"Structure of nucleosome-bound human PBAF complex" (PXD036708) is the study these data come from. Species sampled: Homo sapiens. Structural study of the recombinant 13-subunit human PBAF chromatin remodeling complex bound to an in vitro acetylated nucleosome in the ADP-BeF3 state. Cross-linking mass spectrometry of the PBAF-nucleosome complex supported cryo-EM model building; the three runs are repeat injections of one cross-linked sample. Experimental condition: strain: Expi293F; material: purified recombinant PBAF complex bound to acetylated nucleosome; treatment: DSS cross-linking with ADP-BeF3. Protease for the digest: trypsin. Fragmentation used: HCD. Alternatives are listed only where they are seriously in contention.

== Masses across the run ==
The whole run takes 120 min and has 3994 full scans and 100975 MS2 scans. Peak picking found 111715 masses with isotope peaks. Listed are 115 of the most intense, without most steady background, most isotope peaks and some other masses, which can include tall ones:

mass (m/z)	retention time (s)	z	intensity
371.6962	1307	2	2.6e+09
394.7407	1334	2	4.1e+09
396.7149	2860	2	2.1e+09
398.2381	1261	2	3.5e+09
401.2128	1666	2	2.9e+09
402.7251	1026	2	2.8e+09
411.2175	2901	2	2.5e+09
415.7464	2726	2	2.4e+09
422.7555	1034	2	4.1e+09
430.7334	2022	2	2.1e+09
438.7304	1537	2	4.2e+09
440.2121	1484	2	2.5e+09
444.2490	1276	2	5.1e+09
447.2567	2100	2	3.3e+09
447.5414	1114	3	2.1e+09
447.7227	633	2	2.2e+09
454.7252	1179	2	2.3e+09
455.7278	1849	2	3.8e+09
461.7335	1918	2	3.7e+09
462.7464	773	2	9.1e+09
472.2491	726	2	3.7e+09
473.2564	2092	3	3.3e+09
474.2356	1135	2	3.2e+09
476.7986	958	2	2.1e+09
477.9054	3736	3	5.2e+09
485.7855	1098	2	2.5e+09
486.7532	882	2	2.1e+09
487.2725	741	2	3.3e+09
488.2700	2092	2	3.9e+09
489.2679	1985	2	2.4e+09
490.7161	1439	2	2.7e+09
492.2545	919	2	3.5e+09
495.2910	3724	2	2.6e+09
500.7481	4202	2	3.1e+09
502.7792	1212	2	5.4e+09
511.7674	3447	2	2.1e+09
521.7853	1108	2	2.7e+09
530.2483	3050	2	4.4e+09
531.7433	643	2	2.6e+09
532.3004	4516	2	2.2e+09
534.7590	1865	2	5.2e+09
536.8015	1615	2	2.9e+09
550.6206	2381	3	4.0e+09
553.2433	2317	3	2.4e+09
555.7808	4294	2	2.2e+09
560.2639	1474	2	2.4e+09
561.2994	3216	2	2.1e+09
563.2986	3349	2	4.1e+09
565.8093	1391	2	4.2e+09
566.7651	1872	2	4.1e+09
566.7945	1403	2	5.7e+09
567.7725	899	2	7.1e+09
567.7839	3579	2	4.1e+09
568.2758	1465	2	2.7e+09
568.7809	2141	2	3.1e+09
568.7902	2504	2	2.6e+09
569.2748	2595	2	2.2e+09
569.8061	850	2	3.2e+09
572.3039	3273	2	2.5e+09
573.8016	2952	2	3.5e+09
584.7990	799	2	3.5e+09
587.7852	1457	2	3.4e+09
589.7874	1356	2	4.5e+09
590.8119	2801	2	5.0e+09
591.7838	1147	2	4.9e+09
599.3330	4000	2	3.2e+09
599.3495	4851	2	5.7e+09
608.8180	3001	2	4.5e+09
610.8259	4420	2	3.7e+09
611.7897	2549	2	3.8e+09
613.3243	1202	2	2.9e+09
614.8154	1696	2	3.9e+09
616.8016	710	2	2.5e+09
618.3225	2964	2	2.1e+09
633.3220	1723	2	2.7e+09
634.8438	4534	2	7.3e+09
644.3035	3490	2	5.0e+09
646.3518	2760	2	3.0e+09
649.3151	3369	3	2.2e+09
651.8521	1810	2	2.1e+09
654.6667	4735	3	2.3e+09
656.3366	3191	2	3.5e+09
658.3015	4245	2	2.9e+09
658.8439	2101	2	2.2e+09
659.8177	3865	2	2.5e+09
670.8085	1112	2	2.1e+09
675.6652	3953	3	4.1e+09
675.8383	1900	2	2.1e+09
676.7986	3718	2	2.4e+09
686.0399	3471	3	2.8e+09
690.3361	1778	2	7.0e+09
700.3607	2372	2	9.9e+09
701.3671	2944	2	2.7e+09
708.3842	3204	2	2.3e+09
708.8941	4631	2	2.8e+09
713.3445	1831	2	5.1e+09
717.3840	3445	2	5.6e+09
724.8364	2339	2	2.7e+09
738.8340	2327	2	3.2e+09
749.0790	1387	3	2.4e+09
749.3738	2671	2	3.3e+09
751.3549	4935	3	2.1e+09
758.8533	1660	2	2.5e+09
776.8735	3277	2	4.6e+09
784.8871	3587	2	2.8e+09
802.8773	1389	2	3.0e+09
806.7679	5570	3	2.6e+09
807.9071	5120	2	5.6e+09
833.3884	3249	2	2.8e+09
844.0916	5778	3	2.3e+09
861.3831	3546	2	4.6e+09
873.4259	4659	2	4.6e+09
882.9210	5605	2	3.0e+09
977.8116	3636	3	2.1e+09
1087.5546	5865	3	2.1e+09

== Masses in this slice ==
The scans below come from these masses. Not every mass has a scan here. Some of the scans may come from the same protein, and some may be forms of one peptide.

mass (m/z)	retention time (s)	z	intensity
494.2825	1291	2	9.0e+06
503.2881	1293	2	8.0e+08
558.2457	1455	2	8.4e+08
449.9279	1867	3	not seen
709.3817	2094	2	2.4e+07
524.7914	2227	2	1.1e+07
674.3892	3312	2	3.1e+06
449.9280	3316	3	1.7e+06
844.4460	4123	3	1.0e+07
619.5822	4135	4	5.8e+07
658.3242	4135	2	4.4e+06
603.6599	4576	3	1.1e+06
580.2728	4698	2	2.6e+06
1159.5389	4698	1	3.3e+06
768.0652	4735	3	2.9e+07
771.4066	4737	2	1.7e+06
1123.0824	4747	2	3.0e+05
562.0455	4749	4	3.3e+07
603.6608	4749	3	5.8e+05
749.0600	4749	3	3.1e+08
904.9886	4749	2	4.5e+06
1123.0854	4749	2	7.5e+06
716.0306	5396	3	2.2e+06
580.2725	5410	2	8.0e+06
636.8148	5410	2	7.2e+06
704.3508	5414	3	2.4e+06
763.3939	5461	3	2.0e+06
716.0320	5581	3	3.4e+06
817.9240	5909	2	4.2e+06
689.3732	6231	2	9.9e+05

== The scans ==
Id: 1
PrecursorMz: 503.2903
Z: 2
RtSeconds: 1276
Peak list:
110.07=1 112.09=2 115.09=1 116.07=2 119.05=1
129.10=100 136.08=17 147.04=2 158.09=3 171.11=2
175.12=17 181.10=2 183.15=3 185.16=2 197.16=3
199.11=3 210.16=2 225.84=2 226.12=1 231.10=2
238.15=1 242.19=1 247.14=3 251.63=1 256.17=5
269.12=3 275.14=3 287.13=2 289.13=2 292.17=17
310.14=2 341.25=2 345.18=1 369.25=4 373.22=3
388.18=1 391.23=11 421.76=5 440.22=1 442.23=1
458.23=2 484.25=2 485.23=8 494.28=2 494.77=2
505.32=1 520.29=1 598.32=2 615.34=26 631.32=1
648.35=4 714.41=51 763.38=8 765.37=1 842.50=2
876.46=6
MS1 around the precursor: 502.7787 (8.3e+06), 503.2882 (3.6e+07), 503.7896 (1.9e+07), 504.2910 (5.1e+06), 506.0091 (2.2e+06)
Top candidate: YKVLPTER
Estimated confidence: confident, 99%
Other candidates: -
Peak assignments: 112.09 is imm(R-NH3), 136.08 is imm(Y), 158.09 is y1-NH3, 171.11 is internal-PT-CO, 175.12 is y1, 181.10 is internal-PT-H2O, 199.11 is internal-PT, 231.10 is internal-TE, 251.63 is y4^2+, 275.14 is b2-NH3, 287.13 is y2-NH3, 292.17 is b2, 341.25 is internal-KVL, 373.22 is b3-H2O, 388.18 is y3-NH3, 391.23 is b3, 421.76 is y7^2+, 484.25 is y4-H2O, 485.23 is y4-NH3, 494.77 is parent-NH3^2+, 598.32 is y5-NH3, 615.34 is y5, 714.41 is y6, 842.50 is y7

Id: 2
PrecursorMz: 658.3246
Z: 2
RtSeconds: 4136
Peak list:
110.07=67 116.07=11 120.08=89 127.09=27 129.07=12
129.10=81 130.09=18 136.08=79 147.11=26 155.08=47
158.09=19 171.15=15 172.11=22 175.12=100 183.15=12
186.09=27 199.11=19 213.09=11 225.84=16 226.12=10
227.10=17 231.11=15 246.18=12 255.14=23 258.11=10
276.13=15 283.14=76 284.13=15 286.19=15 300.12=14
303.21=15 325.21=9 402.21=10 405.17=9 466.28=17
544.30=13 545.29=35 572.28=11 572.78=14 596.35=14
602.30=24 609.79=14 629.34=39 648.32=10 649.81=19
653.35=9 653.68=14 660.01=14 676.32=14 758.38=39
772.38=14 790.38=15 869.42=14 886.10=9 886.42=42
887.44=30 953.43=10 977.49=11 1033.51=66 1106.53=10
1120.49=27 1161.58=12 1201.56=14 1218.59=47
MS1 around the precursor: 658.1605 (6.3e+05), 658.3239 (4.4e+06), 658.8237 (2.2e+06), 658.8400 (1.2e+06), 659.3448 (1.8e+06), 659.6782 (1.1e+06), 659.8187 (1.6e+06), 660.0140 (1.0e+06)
Top candidate: PGQFQEYYKR
Estimated confidence: confident, 99%
Other candidates: -
Peak assignments: 120.08 is imm(F), 127.09 is a2, 136.08 is imm(Y), 155.08 is b2, 158.09 is y1-NH3, 175.12 is y1, 186.09 is internal-GQ, 255.14 is a3, 258.11 is internal-QE, 276.13 is internal-QF, 283.14 is b3, 286.19 is y2-NH3, 303.21 is y2, 405.17 is internal-FQE, 466.28 is y3, 572.28 is y8-H2O^2+, 572.78 is y8-NH3^2+, 609.79 is y9^2+, 629.34 is y4, 649.81 is parent-NH3^2+, 758.38 is y5, 869.42 is y6-NH3, 1033.51 is y7, 1161.58 is y8, 1201.56 is y9-NH3, 1218.59 is y9

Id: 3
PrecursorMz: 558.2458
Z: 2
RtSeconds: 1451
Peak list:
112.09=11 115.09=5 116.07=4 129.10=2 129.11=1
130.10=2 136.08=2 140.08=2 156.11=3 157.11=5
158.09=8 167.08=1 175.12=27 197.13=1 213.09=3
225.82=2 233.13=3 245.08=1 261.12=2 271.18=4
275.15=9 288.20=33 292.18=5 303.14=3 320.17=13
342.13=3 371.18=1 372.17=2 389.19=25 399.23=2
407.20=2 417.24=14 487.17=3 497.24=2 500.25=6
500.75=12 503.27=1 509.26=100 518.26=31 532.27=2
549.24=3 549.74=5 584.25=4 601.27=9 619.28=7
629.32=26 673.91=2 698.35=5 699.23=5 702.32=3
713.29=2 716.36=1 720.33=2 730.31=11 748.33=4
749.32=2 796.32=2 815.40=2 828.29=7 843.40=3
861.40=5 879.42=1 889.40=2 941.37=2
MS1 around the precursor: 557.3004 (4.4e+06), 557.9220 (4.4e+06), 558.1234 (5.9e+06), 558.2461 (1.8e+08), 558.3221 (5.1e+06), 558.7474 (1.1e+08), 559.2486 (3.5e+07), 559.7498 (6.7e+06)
Top candidate: RYS[Phospho]PDELR
Estimated confidence: confident, 99%
Other candidates: -
Peak assignments: 112.09 is imm(R-NH3), 129.11 is a1, 136.08 is imm(Y), 157.11 is y1-H2O, 158.09 is y1-NH3, 175.12 is y1, 213.09 is internal-PD, 245.08 is internal-DE, 271.18 is y2-NH3, 288.20 is y2, 292.18 is a2, 303.14 is b2-NH3, 320.17 is b2, 342.13 is internal-PDE, 389.19 is b3-H3PO4, 399.23 is y3-H2O, 417.24 is y3, 487.17 is b3, 509.26 is parent-H3PO4^2+, 532.27 is y4, 549.24 is parent-H2O^2+, 549.74 is parent-NH3^2+, 601.27 is b5-H3PO4, 629.32 is y5, 698.35 is y6-H3PO4, 730.31 is b6-H3PO4, 796.32 is y6, 828.29 is b6, 843.40 is b7-H3PO4, 861.40 is y7-H3PO4, 941.37 is b7

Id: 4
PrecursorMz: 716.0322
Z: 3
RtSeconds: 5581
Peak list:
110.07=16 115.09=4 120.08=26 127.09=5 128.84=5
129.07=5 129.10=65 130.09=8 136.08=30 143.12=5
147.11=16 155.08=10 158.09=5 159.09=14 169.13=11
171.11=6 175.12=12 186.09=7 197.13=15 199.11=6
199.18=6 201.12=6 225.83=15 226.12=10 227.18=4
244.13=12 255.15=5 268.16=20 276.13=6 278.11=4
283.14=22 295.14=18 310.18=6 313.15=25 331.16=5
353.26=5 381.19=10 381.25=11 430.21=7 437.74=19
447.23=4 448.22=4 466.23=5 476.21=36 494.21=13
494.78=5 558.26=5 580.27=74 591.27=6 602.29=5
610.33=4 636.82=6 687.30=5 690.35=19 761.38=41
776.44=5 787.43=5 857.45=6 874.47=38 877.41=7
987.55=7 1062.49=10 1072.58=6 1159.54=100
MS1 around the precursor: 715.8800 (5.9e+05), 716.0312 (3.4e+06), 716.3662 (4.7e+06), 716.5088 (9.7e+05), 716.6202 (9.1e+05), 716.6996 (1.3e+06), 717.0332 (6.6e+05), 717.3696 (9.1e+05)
Top candidate: [Carbamidomethyl]-VSSYPVALIPGQFQEYYK
Estimated confidence: leaning, 70%
Other candidates: -
Peak assignments: 120.08 is imm(F), 127.09 is internal-PG-CO, 129.10 is a1, 130.09 is y1-NH3, 136.08 is imm(Y), 143.12 is internal-VA-CO, 147.11 is y1, 155.08 is internal-PG, 158.09 is internal-GQ-CO, 169.13 is internal-PV-CO, 171.11 is internal-VA, 186.09 is internal-GQ, 197.13 is internal-PV, 199.18 is internal-LI-CO, 226.12 is b2-H2O, 227.18 is internal-LI, 244.13 is b2, 268.16 is internal-PVA, 276.13 is internal-QF, 283.14 is internal-PGQ, 310.18 is y2, 313.15 is b3-H2O, 331.16 is b3, 381.25 is internal-PVAL, 430.21 is y6-H2O^2+, 476.21 is b4-H2O, 558.26 is internal-PGQFQ, 580.27 is y9^2+, 591.27 is b5, 602.29 is y4, 636.82 is y10^2+, 690.35 is b6, 761.38 is b7, 874.47 is b8, 877.41 is y6, 987.55 is b9, 1062.49 is y8, 1159.54 is y9

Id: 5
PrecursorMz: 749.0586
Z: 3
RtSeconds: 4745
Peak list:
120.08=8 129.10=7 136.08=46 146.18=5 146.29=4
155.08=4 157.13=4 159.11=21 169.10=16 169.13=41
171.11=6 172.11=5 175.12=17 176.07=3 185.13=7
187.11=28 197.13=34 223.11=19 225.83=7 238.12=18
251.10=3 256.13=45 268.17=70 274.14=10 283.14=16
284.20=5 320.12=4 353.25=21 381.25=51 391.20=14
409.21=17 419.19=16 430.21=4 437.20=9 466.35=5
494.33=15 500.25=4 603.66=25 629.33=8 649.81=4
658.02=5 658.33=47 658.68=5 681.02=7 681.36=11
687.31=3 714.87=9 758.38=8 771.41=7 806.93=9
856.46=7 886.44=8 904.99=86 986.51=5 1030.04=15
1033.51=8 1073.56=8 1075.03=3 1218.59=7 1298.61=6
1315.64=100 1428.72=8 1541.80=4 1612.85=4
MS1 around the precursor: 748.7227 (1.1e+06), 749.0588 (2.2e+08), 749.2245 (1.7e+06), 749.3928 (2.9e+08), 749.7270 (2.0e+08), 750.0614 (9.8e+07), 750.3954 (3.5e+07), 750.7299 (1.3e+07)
Against scan 2, the neutral mass is about 929.52 Da heavier. Shared peaks include scan 2's y1, y4, y5, y7 and y9.
Top candidate: VSSYPVALIPGQFQEYYKR
Estimated confidence: confident, 99%
Other candidates: -
Peak assignments: 120.08 is imm(F), 136.08 is imm(Y), 155.08 is internal-PG, 157.13 is internal-AL-CO, 159.11 is a2, 169.10 is b2-H2O, 169.13 is internal-PV-CO, 171.11 is internal-VA, 175.12 is y1, 185.13 is internal-AL, 187.11 is b2, 197.13 is internal-PV, 223.11 is internal-SY-CO, 251.10 is internal-SY, 256.13 is b3-H2O, 268.17 is internal-PVA, 274.14 is b3, 283.14 is internal-PGQ, 284.20 is internal-VAL, 381.25 is internal-PVAL, 409.21 is a4, 419.19 is b4-H2O, 430.21 is internal-PGQF, 437.20 is b4, 494.33 is internal-PVALI, 629.33 is y4, 649.81 is y10-NH3^2+, 658.33 is y10^2+, 687.31 is internal-PGQFQE, 714.87 is y11^2+, 758.38 is y5, 771.41 is y12^2+, 806.93 is y13^2+, 856.46 is y14^2+, 886.44 is y6, 904.99 is y15^2+, 986.51 is y16^2+, 1030.04 is y17^2+, 1033.51 is y7, 1073.56 is y18^2+, 1218.59 is y9, 1298.61 is y10-NH3, 1315.64 is y10, 1428.72 is y11, 1541.80 is y12, 1612.85 is y13

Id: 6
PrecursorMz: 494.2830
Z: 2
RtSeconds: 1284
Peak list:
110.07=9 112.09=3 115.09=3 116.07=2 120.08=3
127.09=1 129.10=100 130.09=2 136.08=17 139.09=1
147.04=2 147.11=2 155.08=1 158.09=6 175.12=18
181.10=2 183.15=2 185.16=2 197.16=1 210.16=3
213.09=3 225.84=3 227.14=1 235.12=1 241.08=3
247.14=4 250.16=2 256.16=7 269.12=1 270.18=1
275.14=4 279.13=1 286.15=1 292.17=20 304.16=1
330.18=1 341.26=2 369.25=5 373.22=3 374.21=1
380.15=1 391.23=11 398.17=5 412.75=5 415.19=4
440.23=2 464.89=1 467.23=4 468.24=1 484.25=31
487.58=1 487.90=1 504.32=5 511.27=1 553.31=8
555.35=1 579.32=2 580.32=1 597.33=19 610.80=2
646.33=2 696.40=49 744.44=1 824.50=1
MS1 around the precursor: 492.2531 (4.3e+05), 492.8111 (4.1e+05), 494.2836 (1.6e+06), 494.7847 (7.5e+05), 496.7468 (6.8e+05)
Top candidate: YKVLPT[Dehydrated]ER
Estimated confidence: tentative, 50%
Other candidates: YKVLPTE[Dehydrated]R [tentative, 40%]
Peak assignments for the first candidate: 112.09 is imm(R-NH3), 136.08 is imm(Y), 158.09 is y1-NH3, 175.12 is y1, 181.10 is internal-PT[Dehydrated], 213.09 is internal-T[Dehydrated]E, 275.14 is b2-NH3, 286.15 is y2-H2O, 292.17 is b2, 304.16 is y2, 341.26 is internal-KVL, 373.22 is b3-H2O, 391.23 is b3, 412.75 is y7^2+, 467.23 is y4-NH3, 484.25 is y4, 504.32 is b4, 579.32 is y5-H2O, 597.33 is y5, 696.40 is y6, 824.50 is y7

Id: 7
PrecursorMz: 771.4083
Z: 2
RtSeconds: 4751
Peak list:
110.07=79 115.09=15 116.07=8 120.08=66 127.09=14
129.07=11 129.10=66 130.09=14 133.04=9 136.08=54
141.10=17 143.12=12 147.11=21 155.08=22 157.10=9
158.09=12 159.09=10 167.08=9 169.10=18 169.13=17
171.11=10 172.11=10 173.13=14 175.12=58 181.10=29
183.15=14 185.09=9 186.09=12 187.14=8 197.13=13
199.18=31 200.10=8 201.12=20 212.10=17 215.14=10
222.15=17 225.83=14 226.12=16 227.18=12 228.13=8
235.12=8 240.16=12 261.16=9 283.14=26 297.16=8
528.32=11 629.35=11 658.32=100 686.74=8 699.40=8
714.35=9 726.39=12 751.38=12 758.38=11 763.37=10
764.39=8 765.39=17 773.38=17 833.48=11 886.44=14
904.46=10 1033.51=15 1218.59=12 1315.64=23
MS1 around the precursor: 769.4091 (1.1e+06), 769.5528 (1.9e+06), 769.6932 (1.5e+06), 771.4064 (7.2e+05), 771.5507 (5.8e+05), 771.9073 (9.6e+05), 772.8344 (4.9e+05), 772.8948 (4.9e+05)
Compared with scan 2, this peptide measures about 226.17 Da heavier. The peaks in common include that scan's y1, y4, y5, y7 and y9.
Top candidate: LIPGQFQEYYKR
Estimated confidence: confident, 99%
Other candidates: -
Peak assignments: 120.08 is imm(F), 136.08 is imm(Y), 158.09 is y1-NH3, 175.12 is y1, 199.18 is a2, 227.18 is b2, 283.14 is internal-PGQ, 629.35 is y4, 658.32 is y10^2+, 758.38 is y5, 886.44 is y6, 1033.51 is y7, 1218.59 is y9, 1315.64 is y10

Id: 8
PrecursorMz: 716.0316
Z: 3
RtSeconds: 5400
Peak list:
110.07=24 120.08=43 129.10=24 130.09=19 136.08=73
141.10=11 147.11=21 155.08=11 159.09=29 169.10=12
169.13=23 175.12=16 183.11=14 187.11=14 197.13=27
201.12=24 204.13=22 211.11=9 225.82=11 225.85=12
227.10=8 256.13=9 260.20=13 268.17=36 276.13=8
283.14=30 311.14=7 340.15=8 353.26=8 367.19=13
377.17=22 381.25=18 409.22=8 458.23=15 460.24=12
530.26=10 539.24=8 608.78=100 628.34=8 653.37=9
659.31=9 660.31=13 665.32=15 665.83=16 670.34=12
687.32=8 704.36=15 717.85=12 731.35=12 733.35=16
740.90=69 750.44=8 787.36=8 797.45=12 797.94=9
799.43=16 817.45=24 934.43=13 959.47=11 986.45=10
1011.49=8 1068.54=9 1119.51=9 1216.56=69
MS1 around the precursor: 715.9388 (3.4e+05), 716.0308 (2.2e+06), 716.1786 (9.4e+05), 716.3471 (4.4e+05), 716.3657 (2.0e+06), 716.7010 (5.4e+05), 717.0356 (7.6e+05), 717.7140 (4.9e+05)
Top candidate: unidentified

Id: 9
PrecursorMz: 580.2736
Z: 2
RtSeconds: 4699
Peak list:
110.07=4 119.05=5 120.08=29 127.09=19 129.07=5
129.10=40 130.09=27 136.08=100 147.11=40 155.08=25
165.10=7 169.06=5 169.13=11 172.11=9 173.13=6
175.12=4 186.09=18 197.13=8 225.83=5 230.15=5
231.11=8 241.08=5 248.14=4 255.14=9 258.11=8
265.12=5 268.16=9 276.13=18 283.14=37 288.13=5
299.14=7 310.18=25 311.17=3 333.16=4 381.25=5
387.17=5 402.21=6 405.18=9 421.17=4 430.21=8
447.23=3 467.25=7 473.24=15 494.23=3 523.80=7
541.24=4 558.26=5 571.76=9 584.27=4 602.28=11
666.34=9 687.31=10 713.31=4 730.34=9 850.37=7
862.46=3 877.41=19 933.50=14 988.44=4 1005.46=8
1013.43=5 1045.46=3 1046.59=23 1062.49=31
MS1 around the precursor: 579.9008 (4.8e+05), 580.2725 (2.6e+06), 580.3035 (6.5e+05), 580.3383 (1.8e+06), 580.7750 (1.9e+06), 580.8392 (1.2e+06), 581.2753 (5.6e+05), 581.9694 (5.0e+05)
Relative to scan 2, the neutral mass is about 156.10 Da lighter. The peaks in common include scan 2's b2 and b3. Shifted by that mass: scan 2's y2 to 147.11 (y1 here), y3 to 310.18 (y2 here), y4 to 473.24 (y3 here), y5 to 602.28 (y4 here), y7 to 877.41 (y6 here).
Top candidate: PGQFQEYYK
Estimated confidence: confident, 99%
Other candidates: -
Peak assignments: 120.08 is imm(F), 127.09 is a2, 129.10 is y1-H2O, 130.09 is y1-NH3, 136.08 is imm(Y), 147.11 is y1, 155.08 is b2, 186.09 is internal-GQ, 248.14 is internal-QF-CO, 255.14 is a3, 258.11 is internal-QE, 276.13 is internal-QF, 283.14 is b3, 310.18 is y2, 333.16 is internal-GQF, 387.17 is internal-FQE-H2O, 402.21 is a4, 405.18 is internal-FQE, 421.17 is internal-QEY, 430.21 is b4, 473.24 is y3, 494.23 is y7-H2O^2+, 541.24 is b5-NH3, 558.26 is b5, 571.76 is parent-NH3^2+, 584.27 is y4-H2O, 602.28 is y4, 687.31 is b6, 713.31 is y5-NH3, 730.34 is y5, 850.37 is b7, 877.41 is y6, 988.44 is y7-NH3, 1005.46 is y7, 1013.43 is b8, 1045.46 is y8-NH3, 1062.49 is y8

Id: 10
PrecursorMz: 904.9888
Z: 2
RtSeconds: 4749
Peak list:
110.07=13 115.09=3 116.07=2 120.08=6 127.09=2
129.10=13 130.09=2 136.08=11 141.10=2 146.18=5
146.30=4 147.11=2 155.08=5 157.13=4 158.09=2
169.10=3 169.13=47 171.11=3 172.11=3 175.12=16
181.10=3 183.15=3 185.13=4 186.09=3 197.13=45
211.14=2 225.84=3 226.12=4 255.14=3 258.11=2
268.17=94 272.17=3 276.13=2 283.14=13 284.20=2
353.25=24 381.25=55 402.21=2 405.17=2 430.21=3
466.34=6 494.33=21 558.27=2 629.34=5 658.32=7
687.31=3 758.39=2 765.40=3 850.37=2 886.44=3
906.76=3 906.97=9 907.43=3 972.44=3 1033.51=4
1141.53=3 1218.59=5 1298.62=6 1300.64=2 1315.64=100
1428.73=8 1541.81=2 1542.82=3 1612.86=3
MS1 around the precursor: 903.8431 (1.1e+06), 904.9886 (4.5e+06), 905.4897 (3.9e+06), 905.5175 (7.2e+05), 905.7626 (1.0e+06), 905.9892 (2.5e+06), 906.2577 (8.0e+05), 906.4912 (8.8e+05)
Against scan 7, the neutral mass is about 267.16 Da heavier. Recurring here: that scan's y1, y4, y5, y6, y7, y9, y10 and y10^2+. Shifted by that mass: scan 7's b2 to 494.33 (b5 here).
Top candidate: PVALIPGQFQEYYKR
Estimated confidence: confident, 99%
Other candidates: -
Peak assignments: 120.08 is imm(F), 127.09 is internal-PG-CO, 136.08 is imm(Y), 155.08 is internal-PG, 157.13 is internal-AL-CO, 158.09 is y1-NH3, 169.13 is a2, 171.11 is internal-VA, 175.12 is y1, 183.15 is internal-IP-CO, 185.13 is internal-AL, 186.09 is internal-GQ, 197.13 is b2, 211.14 is internal-IP, 258.11 is internal-QE, 268.17 is b3, 276.13 is internal-QF, 283.14 is internal-PGQ, 284.20 is internal-VAL, 353.25 is a4, 381.25 is b4, 405.17 is internal-FQE, 430.21 is internal-PGQF, 466.34 is a5, 494.33 is b5, 558.27 is internal-PGQFQ, 629.34 is y4, 658.32 is y10^2+, 687.31 is internal-PGQFQE, 758.39 is y5, 886.44 is y6, 1033.51 is y7, 1218.59 is y9, 1298.62 is y10-NH3, 1315.64 is y10, 1428.73 is y11, 1541.81 is y12, 1542.82 is y12 iso1, 1612.86 is y13

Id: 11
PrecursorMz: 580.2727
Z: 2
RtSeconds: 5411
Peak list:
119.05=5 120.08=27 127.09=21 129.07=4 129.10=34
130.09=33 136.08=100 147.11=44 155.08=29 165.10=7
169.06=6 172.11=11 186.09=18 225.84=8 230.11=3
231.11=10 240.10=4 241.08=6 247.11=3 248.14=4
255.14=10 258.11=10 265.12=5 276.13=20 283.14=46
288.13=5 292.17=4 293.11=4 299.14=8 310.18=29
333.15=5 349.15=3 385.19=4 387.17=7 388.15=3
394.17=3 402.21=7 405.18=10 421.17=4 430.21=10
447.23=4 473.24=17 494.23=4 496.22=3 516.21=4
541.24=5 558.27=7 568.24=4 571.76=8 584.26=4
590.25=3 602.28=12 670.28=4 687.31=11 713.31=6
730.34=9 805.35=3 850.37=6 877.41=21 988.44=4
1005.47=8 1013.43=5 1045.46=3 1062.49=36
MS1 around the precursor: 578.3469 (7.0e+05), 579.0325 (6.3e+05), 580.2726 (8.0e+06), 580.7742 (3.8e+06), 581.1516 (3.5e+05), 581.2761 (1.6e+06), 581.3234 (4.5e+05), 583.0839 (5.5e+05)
The same precursor as scan 9, but 12 min later. Shared peaks include scan 9's y1, y2, y3, y4, y5, y6, y7 and y8.
Top candidate: PGQFQEYYK
Estimated confidence: confident, 99%
Other candidates: -
Peak assignments: 120.08 is imm(F), 127.09 is a2, 129.10 is y1-H2O, 130.09 is y1-NH3, 136.08 is imm(Y), 147.11 is y1, 155.08 is b2, 186.09 is internal-GQ, 230.11 is internal-QE-CO, 240.10 is internal-QE-H2O, 248.14 is internal-QF-CO, 255.14 is a3, 258.11 is internal-QE, 265.12 is internal-EY-CO, 276.13 is internal-QF, 283.14 is b3, 292.17 is y2-H2O, 293.11 is internal-EY, 310.18 is y2, 333.15 is internal-GQF, 387.17 is internal-FQE-H2O, 402.21 is a4, 405.18 is internal-FQE, 421.17 is internal-QEY, 430.21 is b4, 473.24 is y3, 494.23 is y7-H2O^2+, 541.24 is b5-NH3, 558.27 is b5, 568.24 is internal-FQEY, 571.76 is parent-NH3^2+, 584.26 is y4-H2O, 602.28 is y4, 670.28 is b6-NH3, 687.31 is b6, 713.31 is y5-NH3, 730.34 is y5, 850.37 is b7, 877.41 is y6, 988.44 is y7-NH3, 1005.47 is y7, 1013.43 is b8, 1045.46 is y8-NH3, 1062.49 is y8

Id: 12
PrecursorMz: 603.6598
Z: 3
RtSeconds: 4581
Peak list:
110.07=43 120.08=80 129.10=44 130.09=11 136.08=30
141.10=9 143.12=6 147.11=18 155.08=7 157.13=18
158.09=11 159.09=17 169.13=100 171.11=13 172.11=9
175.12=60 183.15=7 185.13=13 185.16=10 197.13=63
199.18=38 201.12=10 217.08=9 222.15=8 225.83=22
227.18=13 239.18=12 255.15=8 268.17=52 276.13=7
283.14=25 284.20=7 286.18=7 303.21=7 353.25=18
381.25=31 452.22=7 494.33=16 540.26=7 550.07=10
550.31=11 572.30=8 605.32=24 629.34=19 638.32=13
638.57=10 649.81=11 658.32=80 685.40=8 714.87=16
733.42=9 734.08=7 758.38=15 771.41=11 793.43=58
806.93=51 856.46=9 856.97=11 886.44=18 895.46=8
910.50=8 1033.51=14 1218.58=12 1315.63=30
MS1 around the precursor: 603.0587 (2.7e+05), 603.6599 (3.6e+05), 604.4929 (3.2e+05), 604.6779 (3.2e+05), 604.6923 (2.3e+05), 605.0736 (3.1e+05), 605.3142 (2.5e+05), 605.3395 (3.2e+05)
The same neutral mass as scan 10, in a different charge state, but 3 min earlier. The peaks in common include scan 10's y1, y4, y5, y6, y7, y9, y10 and y10^2+.
Top candidate: PVALIPGQFQEYYKR
Estimated confidence: confident, 99%
Other candidates: -
Peak assignments: 120.08 is imm(F), 136.08 is imm(Y), 143.12 is internal-VA-CO, 155.08 is internal-PG, 157.13 is internal-AL-CO, 158.09 is y1-NH3, 169.13 is a2, 171.11 is internal-VA, 175.12 is y1, 185.13 is internal-AL, 197.13 is b2, 199.18 is internal-LI-CO, 227.18 is internal-LI, 268.17 is b3, 276.13 is internal-QF, 283.14 is internal-PGQ, 284.20 is internal-VAL, 286.18 is y2-NH3, 303.21 is y2, 353.25 is a4, 381.25 is b4, 494.33 is b5, 629.34 is y4, 649.81 is y10-NH3^2+, 658.32 is y10^2+, 714.87 is y11^2+, 758.38 is y5, 771.41 is y12^2+, 806.93 is y13^2+, 856.46 is y14^2+, 886.44 is y6, 1033.51 is y7, 1218.58 is y9, 1315.63 is y10

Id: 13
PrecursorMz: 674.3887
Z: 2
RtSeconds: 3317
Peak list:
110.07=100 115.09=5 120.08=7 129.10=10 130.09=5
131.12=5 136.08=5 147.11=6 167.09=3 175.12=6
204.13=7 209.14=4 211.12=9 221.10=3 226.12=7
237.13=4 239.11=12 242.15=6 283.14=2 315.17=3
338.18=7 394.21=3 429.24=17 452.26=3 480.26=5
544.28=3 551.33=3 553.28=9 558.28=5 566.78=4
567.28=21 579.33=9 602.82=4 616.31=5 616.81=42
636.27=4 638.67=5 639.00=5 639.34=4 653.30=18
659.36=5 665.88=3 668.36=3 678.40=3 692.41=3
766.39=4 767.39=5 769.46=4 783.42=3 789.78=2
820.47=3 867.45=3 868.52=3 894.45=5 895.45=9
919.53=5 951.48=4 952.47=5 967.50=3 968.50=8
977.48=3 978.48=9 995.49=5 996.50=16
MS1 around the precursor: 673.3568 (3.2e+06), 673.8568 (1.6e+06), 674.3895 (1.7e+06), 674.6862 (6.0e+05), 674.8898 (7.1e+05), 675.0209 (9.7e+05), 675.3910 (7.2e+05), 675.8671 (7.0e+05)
Top candidate: LQTHVIQVPQGK
Estimated confidence: confident, 99%
Other candidates: -
Peak assignments: 110.07 is imm(H), 129.10 is y1-H2O, 130.09 is y1-NH3, 147.11 is y1, 204.13 is y2, 242.15 is b2, 283.14 is internal-PQG, 315.17 is y3-NH3, 338.18 is internal-THV, 429.24 is y4, 452.26 is a4, 480.26 is b4, 551.33 is a5, 579.33 is b5, 665.88 is parent-NH3^2+, 692.41 is b6, 769.46 is y7, 820.47 is b7, 868.52 is y8, 919.53 is b8

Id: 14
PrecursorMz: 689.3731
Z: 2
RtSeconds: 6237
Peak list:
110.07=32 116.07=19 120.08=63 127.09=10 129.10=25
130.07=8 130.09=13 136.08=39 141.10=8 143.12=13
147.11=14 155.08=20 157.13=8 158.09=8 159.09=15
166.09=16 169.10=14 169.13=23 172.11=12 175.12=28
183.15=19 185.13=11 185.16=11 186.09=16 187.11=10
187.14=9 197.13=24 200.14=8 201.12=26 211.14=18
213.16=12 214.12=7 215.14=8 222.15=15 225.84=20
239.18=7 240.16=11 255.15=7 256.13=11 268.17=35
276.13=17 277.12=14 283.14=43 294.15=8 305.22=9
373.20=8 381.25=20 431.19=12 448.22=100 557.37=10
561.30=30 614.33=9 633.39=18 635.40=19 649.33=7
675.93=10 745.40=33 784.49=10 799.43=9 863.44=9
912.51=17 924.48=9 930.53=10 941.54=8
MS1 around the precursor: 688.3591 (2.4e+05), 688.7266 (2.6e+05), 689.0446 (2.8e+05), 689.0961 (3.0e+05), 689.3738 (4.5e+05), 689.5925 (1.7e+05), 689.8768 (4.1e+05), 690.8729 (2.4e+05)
Relative to scan 5, this peptide measures about 867.42 Da lighter. The peaks in common include that scan's b2. Moved by the same mass: that scan's y7 to 166.09 (y1 here), y10 to 448.22 (y4 here), y11 to 561.30 (y5 here).
Top candidate: VSSYPVALIPGQF
Estimated confidence: confident, 99%
Other candidates: -
Peak assignments: 120.08 is imm(F), 136.08 is imm(Y), 166.09 is y1, 169.10 is b2-H2O, 187.11 is b2, 256.13 is b3-H2O, 268.17 is internal-PVA, 276.13 is y2-H2O, 277.12 is y2-NH3, 283.14 is internal-PGQ, 294.15 is y2, 381.25 is internal-PVAL, 431.19 is y4-NH3, 448.22 is y4, 561.30 is y5, 799.43 is b8-H2O, 912.51 is b9-H2O, 930.53 is b9, 941.54 is y9

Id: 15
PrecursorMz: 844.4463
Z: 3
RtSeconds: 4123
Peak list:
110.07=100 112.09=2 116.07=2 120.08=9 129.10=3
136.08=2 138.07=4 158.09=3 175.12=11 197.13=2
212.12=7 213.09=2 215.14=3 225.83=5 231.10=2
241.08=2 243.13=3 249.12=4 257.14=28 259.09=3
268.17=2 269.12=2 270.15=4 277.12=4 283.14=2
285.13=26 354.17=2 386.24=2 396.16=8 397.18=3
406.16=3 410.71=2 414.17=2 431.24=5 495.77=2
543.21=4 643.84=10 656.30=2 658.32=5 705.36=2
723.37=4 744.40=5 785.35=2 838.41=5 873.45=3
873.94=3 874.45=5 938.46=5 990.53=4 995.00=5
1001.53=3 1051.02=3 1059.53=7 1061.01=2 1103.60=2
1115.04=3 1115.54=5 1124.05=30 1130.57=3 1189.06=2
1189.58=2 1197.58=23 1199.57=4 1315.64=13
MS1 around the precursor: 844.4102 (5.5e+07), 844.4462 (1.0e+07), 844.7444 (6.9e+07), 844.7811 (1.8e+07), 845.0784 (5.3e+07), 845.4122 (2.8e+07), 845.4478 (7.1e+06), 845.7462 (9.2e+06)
Top candidate: [Carbamidomethyl]-TKVSSYPVALIPGQFQEYYKR
Estimated confidence: doubtful, 20%
Other candidates: TK[Carbamidomethyl]VSSYPVALIPGQFQEYYKR [doubtful, 20%]
Peak assignments for the first candidate: 112.09 is imm(R-NH3), 120.08 is imm(F), 136.08 is imm(Y), 158.09 is y1-NH3, 175.12 is y1, 270.15 is b2-NH3, 386.24 is b3, 410.71 is b7^2+, 495.77 is b9^2+, 658.32 is y10^2+, 705.36 is b6-H2O, 723.37 is b6, 990.53 is b9, 1103.60 is b10, 1315.64 is y10

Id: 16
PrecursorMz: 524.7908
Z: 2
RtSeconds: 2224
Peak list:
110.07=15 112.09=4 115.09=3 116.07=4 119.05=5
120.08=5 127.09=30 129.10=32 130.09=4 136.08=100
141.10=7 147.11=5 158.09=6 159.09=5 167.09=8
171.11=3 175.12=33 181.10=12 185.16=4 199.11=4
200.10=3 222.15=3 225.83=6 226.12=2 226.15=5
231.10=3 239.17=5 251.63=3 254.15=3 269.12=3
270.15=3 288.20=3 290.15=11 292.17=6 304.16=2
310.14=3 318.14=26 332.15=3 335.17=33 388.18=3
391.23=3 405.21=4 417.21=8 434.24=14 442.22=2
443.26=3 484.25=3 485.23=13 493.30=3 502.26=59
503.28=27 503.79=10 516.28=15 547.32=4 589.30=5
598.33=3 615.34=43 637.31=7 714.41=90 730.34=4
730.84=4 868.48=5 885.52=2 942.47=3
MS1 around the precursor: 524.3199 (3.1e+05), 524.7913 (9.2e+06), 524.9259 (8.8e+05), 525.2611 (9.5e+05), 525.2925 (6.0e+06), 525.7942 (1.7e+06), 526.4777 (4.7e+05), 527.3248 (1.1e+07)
Top candidate: not identified

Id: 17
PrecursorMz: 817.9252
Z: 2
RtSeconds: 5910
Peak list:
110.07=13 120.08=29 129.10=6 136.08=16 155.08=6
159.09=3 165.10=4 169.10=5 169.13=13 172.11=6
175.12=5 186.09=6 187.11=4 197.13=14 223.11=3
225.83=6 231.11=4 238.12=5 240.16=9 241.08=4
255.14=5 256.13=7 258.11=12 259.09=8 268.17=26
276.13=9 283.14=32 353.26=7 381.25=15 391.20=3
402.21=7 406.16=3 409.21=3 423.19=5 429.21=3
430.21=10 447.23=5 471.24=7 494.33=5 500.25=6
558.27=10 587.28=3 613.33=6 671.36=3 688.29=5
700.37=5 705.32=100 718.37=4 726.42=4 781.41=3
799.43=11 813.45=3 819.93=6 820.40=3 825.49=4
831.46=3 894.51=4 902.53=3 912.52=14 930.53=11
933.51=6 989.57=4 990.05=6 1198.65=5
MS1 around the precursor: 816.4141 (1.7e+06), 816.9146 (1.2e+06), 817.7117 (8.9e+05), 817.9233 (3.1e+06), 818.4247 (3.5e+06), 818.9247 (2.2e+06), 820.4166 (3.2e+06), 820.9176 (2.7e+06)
Relative to scan 14, this peptide measures about 257.10 Da heavier. Shared peaks include scan 14's b2 and b9. Shifted by that mass: scan 14's y1 to 423.19 (y3 here), y4 to 705.32 (y6 here), y9 to 1198.65 (y11 here).
Top candidate: VSSYPVALIPGQFQE
Estimated confidence: leaning, 75%
Other candidates: -
Peak assignments: 120.08 is imm(F), 136.08 is imm(Y), 155.08 is internal-PG, 169.10 is b2-H2O, 169.13 is internal-PV-CO, 186.09 is internal-GQ, 187.11 is b2, 197.13 is internal-PV, 256.13 is b3-H2O, 258.11 is y2-H2O, 259.09 is y2-NH3, 268.17 is internal-PVA, 283.14 is internal-PGQ, 381.25 is internal-PVAL, 406.16 is y3-NH3, 423.19 is y3, 430.21 is internal-PGQF, 494.33 is internal-PVALI, 558.27 is internal-PGQFQ, 688.29 is y6-NH3, 705.32 is y6, 799.43 is b8-H2O, 902.53 is a9, 912.52 is b9-H2O, 930.53 is b9, 1198.65 is y11

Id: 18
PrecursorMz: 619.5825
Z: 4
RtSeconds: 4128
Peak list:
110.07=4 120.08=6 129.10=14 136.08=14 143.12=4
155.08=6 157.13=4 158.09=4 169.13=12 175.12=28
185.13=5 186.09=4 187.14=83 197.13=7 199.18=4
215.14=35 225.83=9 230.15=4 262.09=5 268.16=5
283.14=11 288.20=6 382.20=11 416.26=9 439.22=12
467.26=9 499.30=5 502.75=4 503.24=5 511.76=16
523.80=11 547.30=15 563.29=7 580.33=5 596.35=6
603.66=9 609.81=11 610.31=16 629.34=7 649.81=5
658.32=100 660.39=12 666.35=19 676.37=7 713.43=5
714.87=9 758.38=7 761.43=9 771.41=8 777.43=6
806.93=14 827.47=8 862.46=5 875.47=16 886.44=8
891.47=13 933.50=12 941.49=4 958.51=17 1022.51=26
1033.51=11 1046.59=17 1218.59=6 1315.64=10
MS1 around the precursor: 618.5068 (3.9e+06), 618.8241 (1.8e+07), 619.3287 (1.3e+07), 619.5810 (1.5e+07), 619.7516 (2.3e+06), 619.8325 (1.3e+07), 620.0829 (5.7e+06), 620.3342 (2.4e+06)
Top candidate: TKVSSYPVALIPGQFQEYYKR at M+1
Estimated confidence: confident, 99%
Other candidates: -
Peak assignments: 120.08 is imm(F), 136.08 is imm(Y), 155.08 is internal-PG, 157.13 is internal-AL-CO, 158.09 is y1-NH3, 169.13 is internal-PV-CO, 175.12 is y1, 185.13 is internal-AL, 186.09 is internal-GQ, 197.13 is internal-PV, 230.15 is b2, 268.16 is internal-PVA, 283.14 is internal-PGQ, 382.20 is b7^2+, 439.22 is y10^3+, 467.26 is b9^2+, 523.80 is b10^2+, 580.33 is b11^2+, 603.66 is y15^3+, 629.34 is y4, 649.81 is y10-NH3^2+, 658.32 is y10^2+, 666.35 is b6, 714.87 is y11^2+, 758.38 is y5, 771.41 is y12^2+, 806.93 is y13^2+, 862.46 is b8, 886.44 is y6, 933.50 is b9, 1033.51 is y7, 1046.59 is b10, 1218.59 is y9, 1315.64 is y10

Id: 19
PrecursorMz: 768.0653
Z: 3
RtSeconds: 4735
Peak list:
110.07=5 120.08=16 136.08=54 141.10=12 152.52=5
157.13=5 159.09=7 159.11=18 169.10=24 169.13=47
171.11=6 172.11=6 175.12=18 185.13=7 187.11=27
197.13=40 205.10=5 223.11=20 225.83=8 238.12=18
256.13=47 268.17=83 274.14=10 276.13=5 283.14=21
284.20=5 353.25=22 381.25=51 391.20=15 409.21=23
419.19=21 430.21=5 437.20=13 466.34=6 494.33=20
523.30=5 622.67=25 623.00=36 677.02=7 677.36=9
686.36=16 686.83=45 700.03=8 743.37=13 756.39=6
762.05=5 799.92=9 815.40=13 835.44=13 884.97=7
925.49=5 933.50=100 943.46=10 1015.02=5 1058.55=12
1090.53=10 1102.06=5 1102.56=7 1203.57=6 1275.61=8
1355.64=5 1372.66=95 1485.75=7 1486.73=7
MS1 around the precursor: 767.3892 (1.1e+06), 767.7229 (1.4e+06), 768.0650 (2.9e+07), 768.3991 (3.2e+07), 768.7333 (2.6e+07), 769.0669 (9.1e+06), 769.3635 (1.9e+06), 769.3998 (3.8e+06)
Against scan 5, this peptide measures about 57.02 Da heavier. The peaks in common include scan 5's b2, b3, b4 and y1. Moved by the same mass: scan 5's y4 to 686.36, y5 to 815.40, y6 to 943.46, y7 to 1090.53, y9 to 1275.61.
Top candidate: VSSYPVALIPGQFQEYYK[Carbamidomethyl]R
Estimated confidence: leaning, 75%
Other candidates: -
Peak assignments: 120.08 is imm(F), 136.08 is imm(Y), 157.13 is internal-AL-CO, 159.11 is a2, 169.10 is b2-H2O, 169.13 is internal-PV-CO, 171.11 is internal-VA, 172.11 is y2-NH3^2+, 175.12 is y1, 185.13 is internal-AL, 187.11 is b2, 197.13 is internal-PV, 256.13 is b3-H2O, 268.17 is internal-PVA, 274.14 is b3, 276.13 is internal-QF, 283.14 is internal-PGQ, 284.20 is internal-VAL, 381.25 is internal-PVAL, 409.21 is a4, 419.19 is b4-H2O, 430.21 is internal-PGQF, 437.20 is b4, 494.33 is internal-PVALI, 523.30 is y3, 677.02 is y16^3+, 677.36 is y16^3+ iso1, 686.36 is y4, 686.83 is y10^2+, 743.37 is y11^2+, 799.92 is y12^2+, 815.40 is y5, 835.44 is y13^2+, 884.97 is y14^2+, 933.50 is y15^2+, 943.46 is y6, 1015.02 is y16^2+, 1058.55 is y17^2+, 1090.53 is y7, 1102.06 is y18^2+, 1102.56 is y18^2+ iso1, 1275.61 is y9, 1355.64 is y10-NH3, 1372.66 is y10, 1485.75 is y11

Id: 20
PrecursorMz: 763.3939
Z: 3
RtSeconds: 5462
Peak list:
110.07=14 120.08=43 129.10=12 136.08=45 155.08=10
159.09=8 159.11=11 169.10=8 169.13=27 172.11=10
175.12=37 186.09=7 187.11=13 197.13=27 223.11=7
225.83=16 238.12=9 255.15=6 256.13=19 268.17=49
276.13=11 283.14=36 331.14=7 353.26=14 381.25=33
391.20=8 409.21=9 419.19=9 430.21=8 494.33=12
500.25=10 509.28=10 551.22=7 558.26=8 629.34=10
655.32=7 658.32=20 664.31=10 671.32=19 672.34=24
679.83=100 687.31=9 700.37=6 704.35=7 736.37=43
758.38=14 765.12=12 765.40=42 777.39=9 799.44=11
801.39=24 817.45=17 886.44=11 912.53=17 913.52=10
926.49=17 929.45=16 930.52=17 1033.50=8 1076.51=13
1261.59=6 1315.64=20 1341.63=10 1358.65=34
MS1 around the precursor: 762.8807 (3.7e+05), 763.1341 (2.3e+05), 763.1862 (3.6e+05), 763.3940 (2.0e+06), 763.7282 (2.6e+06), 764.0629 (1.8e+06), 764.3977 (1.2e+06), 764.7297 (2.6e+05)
Against scan 5, the neutral mass is about 43.01 Da heavier. The peaks in common include that scan's b2 and y1. Shifted by that mass: that scan's y4 to 672.34, y5 to 801.39, y6 to 929.45, y7 to 1076.51, y9 to 1261.59.
Top candidate: VSSYPVALIPGQFQEYYK[Carbamyl]R
Estimated confidence: fairly confident, 90%
Other candidates: -
Peak assignments: 120.08 is imm(F), 136.08 is imm(Y), 155.08 is internal-PG, 159.11 is a2, 169.10 is b2-H2O, 169.13 is internal-PV-CO, 175.12 is y1, 186.09 is internal-GQ, 187.11 is b2, 197.13 is internal-PV, 255.15 is y3^2+, 256.13 is b3-H2O, 268.17 is internal-PVA, 276.13 is internal-QF, 283.14 is internal-PGQ, 381.25 is internal-PVAL, 419.19 is b4-H2O, 430.21 is internal-PGQF, 494.33 is internal-PVALI, 509.28 is y3, 558.26 is internal-PGQFQ, 655.32 is y4-NH3, 671.32 is y10-NH3^2+, 672.34 is y4, 679.83 is y10^2+, 687.31 is internal-PGQFQE, 736.37 is y11^2+, 799.44 is b8-H2O, 801.39 is y5, 817.45 is b8, 926.49 is y15^2+, 929.45 is y6, 1076.51 is y7, 1261.59 is y9, 1341.63 is y10-NH3, 1358.65 is y10

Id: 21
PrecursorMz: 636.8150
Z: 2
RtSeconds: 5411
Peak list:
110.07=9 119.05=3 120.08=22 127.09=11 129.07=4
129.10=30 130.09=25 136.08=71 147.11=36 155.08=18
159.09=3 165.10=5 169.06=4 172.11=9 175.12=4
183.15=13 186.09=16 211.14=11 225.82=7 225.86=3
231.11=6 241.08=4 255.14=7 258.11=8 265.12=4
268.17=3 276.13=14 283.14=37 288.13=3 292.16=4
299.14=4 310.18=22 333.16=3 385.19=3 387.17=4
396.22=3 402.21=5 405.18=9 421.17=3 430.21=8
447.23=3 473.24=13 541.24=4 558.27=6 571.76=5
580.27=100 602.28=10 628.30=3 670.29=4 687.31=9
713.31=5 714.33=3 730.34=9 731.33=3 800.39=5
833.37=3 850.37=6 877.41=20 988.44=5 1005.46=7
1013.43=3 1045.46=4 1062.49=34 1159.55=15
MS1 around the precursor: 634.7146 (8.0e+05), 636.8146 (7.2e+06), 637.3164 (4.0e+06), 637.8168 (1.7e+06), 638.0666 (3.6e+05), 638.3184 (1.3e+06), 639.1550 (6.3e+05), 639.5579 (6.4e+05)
Compared with scan 9, the neutral mass is about 113.08 Da heavier. The peaks in common include scan 9's y1, y2, y3, y4, y5, y6, y7 and y8. Moved by the same mass: scan 9's b2 to 268.17 (b3 here), b3 to 396.22 (b4 here), b6 to 800.39 (b7 here).
Top candidate: IPGQFQEYYK
Estimated confidence: confident, 99%
Other candidates: -
Peak assignments: 120.08 is imm(F), 127.09 is internal-PG-CO, 129.10 is y1-H2O, 130.09 is y1-NH3, 136.08 is imm(Y), 147.11 is y1, 155.08 is internal-PG, 183.15 is a2, 186.09 is internal-GQ, 211.14 is b2, 258.11 is internal-QE, 268.17 is b3, 276.13 is internal-QF, 283.14 is internal-PGQ, 292.16 is y2-H2O, 310.18 is y2, 333.16 is internal-GQF, 387.17 is internal-FQE-H2O, 396.22 is b4, 405.18 is internal-FQE, 421.17 is internal-QEY, 430.21 is internal-PGQF, 473.24 is y3, 558.27 is internal-PGQFQ, 571.76 is y9-NH3^2+, 580.27 is y9^2+, 602.28 is y4, 628.30 is parent-NH3^2+, 687.31 is internal-PGQFQE, 713.31 is y5-NH3, 730.34 is y5, 800.39 is b7, 877.41 is y6, 988.44 is y7-NH3, 1005.46 is y7, 1045.46 is y8-NH3, 1062.49 is y8, 1159.55 is y9

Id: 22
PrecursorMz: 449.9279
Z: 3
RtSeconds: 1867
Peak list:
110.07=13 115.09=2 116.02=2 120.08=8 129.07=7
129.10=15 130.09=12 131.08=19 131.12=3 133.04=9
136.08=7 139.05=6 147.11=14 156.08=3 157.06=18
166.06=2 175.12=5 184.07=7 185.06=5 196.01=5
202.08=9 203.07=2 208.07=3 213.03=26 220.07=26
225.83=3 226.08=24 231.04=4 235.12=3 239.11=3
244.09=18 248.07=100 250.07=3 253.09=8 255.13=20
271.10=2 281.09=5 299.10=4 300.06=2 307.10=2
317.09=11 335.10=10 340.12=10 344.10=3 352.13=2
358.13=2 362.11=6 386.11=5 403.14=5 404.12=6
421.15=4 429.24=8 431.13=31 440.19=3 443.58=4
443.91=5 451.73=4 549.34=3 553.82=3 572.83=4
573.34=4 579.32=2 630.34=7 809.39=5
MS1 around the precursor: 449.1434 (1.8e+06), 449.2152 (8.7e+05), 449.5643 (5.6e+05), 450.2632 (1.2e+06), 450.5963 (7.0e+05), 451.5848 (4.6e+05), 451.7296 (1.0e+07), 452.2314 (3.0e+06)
Same neutral mass as scan 13, at another charge, but 24 min earlier. The peaks in common include that scan's b5, y1 and y4.
Top candidate: LQTHVIQVPQGK
Estimated confidence: tentative, 55%
Other candidates: -
Peak assignments: 110.07 is imm(H), 129.10 is y1-H2O, 130.09 is y1-NH3, 147.11 is y1, 429.24 is y4, 553.82 is y10^2+, 572.83 is b10^2+, 573.34 is b10^2+ iso1, 579.32 is b5

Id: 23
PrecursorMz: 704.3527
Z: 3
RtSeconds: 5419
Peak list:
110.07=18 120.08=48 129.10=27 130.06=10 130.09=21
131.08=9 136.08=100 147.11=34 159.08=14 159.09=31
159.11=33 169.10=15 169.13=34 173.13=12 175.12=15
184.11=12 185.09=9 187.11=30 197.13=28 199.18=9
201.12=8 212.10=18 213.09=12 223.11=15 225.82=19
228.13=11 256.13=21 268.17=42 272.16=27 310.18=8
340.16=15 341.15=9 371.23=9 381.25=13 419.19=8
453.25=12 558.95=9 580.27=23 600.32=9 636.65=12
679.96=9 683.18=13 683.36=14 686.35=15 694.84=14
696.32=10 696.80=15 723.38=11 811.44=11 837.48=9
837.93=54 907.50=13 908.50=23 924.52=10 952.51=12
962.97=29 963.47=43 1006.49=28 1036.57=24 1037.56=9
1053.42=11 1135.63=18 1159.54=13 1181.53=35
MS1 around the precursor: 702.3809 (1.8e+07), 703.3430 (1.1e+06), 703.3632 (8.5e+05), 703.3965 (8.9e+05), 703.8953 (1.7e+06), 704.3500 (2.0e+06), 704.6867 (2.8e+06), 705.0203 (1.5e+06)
Top candidate: none found

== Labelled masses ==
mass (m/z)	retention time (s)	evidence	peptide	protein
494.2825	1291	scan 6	YKVLPT[Dehydrated]ER (site uncertain)	PHF10
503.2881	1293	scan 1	YKVLPTER	PHF10
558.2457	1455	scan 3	RYS[Phospho]PDELR	PHF10
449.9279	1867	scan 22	LQTHVIQVPQGK (uncertain)	PHF10, if the peptide is right
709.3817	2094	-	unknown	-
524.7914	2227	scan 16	unknown	-
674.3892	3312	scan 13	LQTHVIQVPQGK	PHF10
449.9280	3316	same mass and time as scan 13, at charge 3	LQTHVIQVPQGK	PHF10
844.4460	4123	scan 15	[Carbamidomethyl]-TKVSSYPVALIPGQFQEYYKR (only a guess)	PHF10, if the peptide is right
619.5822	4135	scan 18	TKVSSYPVALIPGQFQEYYKR at M+1	PHF10
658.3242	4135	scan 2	PGQFQEYYKR	PHF10
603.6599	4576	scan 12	PVALIPGQFQEYYKR	PHF10
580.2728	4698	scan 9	PGQFQEYYK	PHF10
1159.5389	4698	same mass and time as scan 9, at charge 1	PGQFQEYYK	PHF10
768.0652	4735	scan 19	VSSYPVALIPGQFQEYYK[Carbamidomethyl]R (uncertain)	PHF10, if the peptide is right
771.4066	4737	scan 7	LIPGQFQEYYKR	PHF10
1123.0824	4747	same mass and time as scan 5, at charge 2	VSSYPVALIPGQFQEYYKR	PHF10
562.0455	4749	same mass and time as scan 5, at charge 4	VSSYPVALIPGQFQEYYKR	PHF10
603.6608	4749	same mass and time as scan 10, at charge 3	PVALIPGQFQEYYKR	PHF10
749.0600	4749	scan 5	VSSYPVALIPGQFQEYYKR	PHF10
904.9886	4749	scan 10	PVALIPGQFQEYYKR	PHF10
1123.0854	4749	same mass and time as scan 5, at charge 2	VSSYPVALIPGQFQEYYKR	PHF10
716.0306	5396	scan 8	unknown	-
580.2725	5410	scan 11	PGQFQEYYK	PHF10
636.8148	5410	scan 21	IPGQFQEYYK	PHF10
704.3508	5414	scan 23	unknown	-
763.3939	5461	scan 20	VSSYPVALIPGQFQEYYK[Carbamyl]R	PHF10
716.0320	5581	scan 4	[Carbamidomethyl]-VSSYPVALIPGQFQEYYK (uncertain)	PHF10, if the peptide is right
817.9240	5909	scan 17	VSSYPVALIPGQFQE (uncertain)	PHF10, if the peptide is right
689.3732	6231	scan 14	VSSYPVALIPGQF	PHF10

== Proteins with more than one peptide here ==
- Scans 1, 2, 3, 5, 6, 7, 9, 10, 11, 12, 13, 14, 18, 20 and 21: 11 peptides of PHD finger protein 10 (PHF10, Q8WUB8). These scans cover residues 228-275 of its 498 residues. Scans 4, 15, 17, 19 and 22 may belong here too.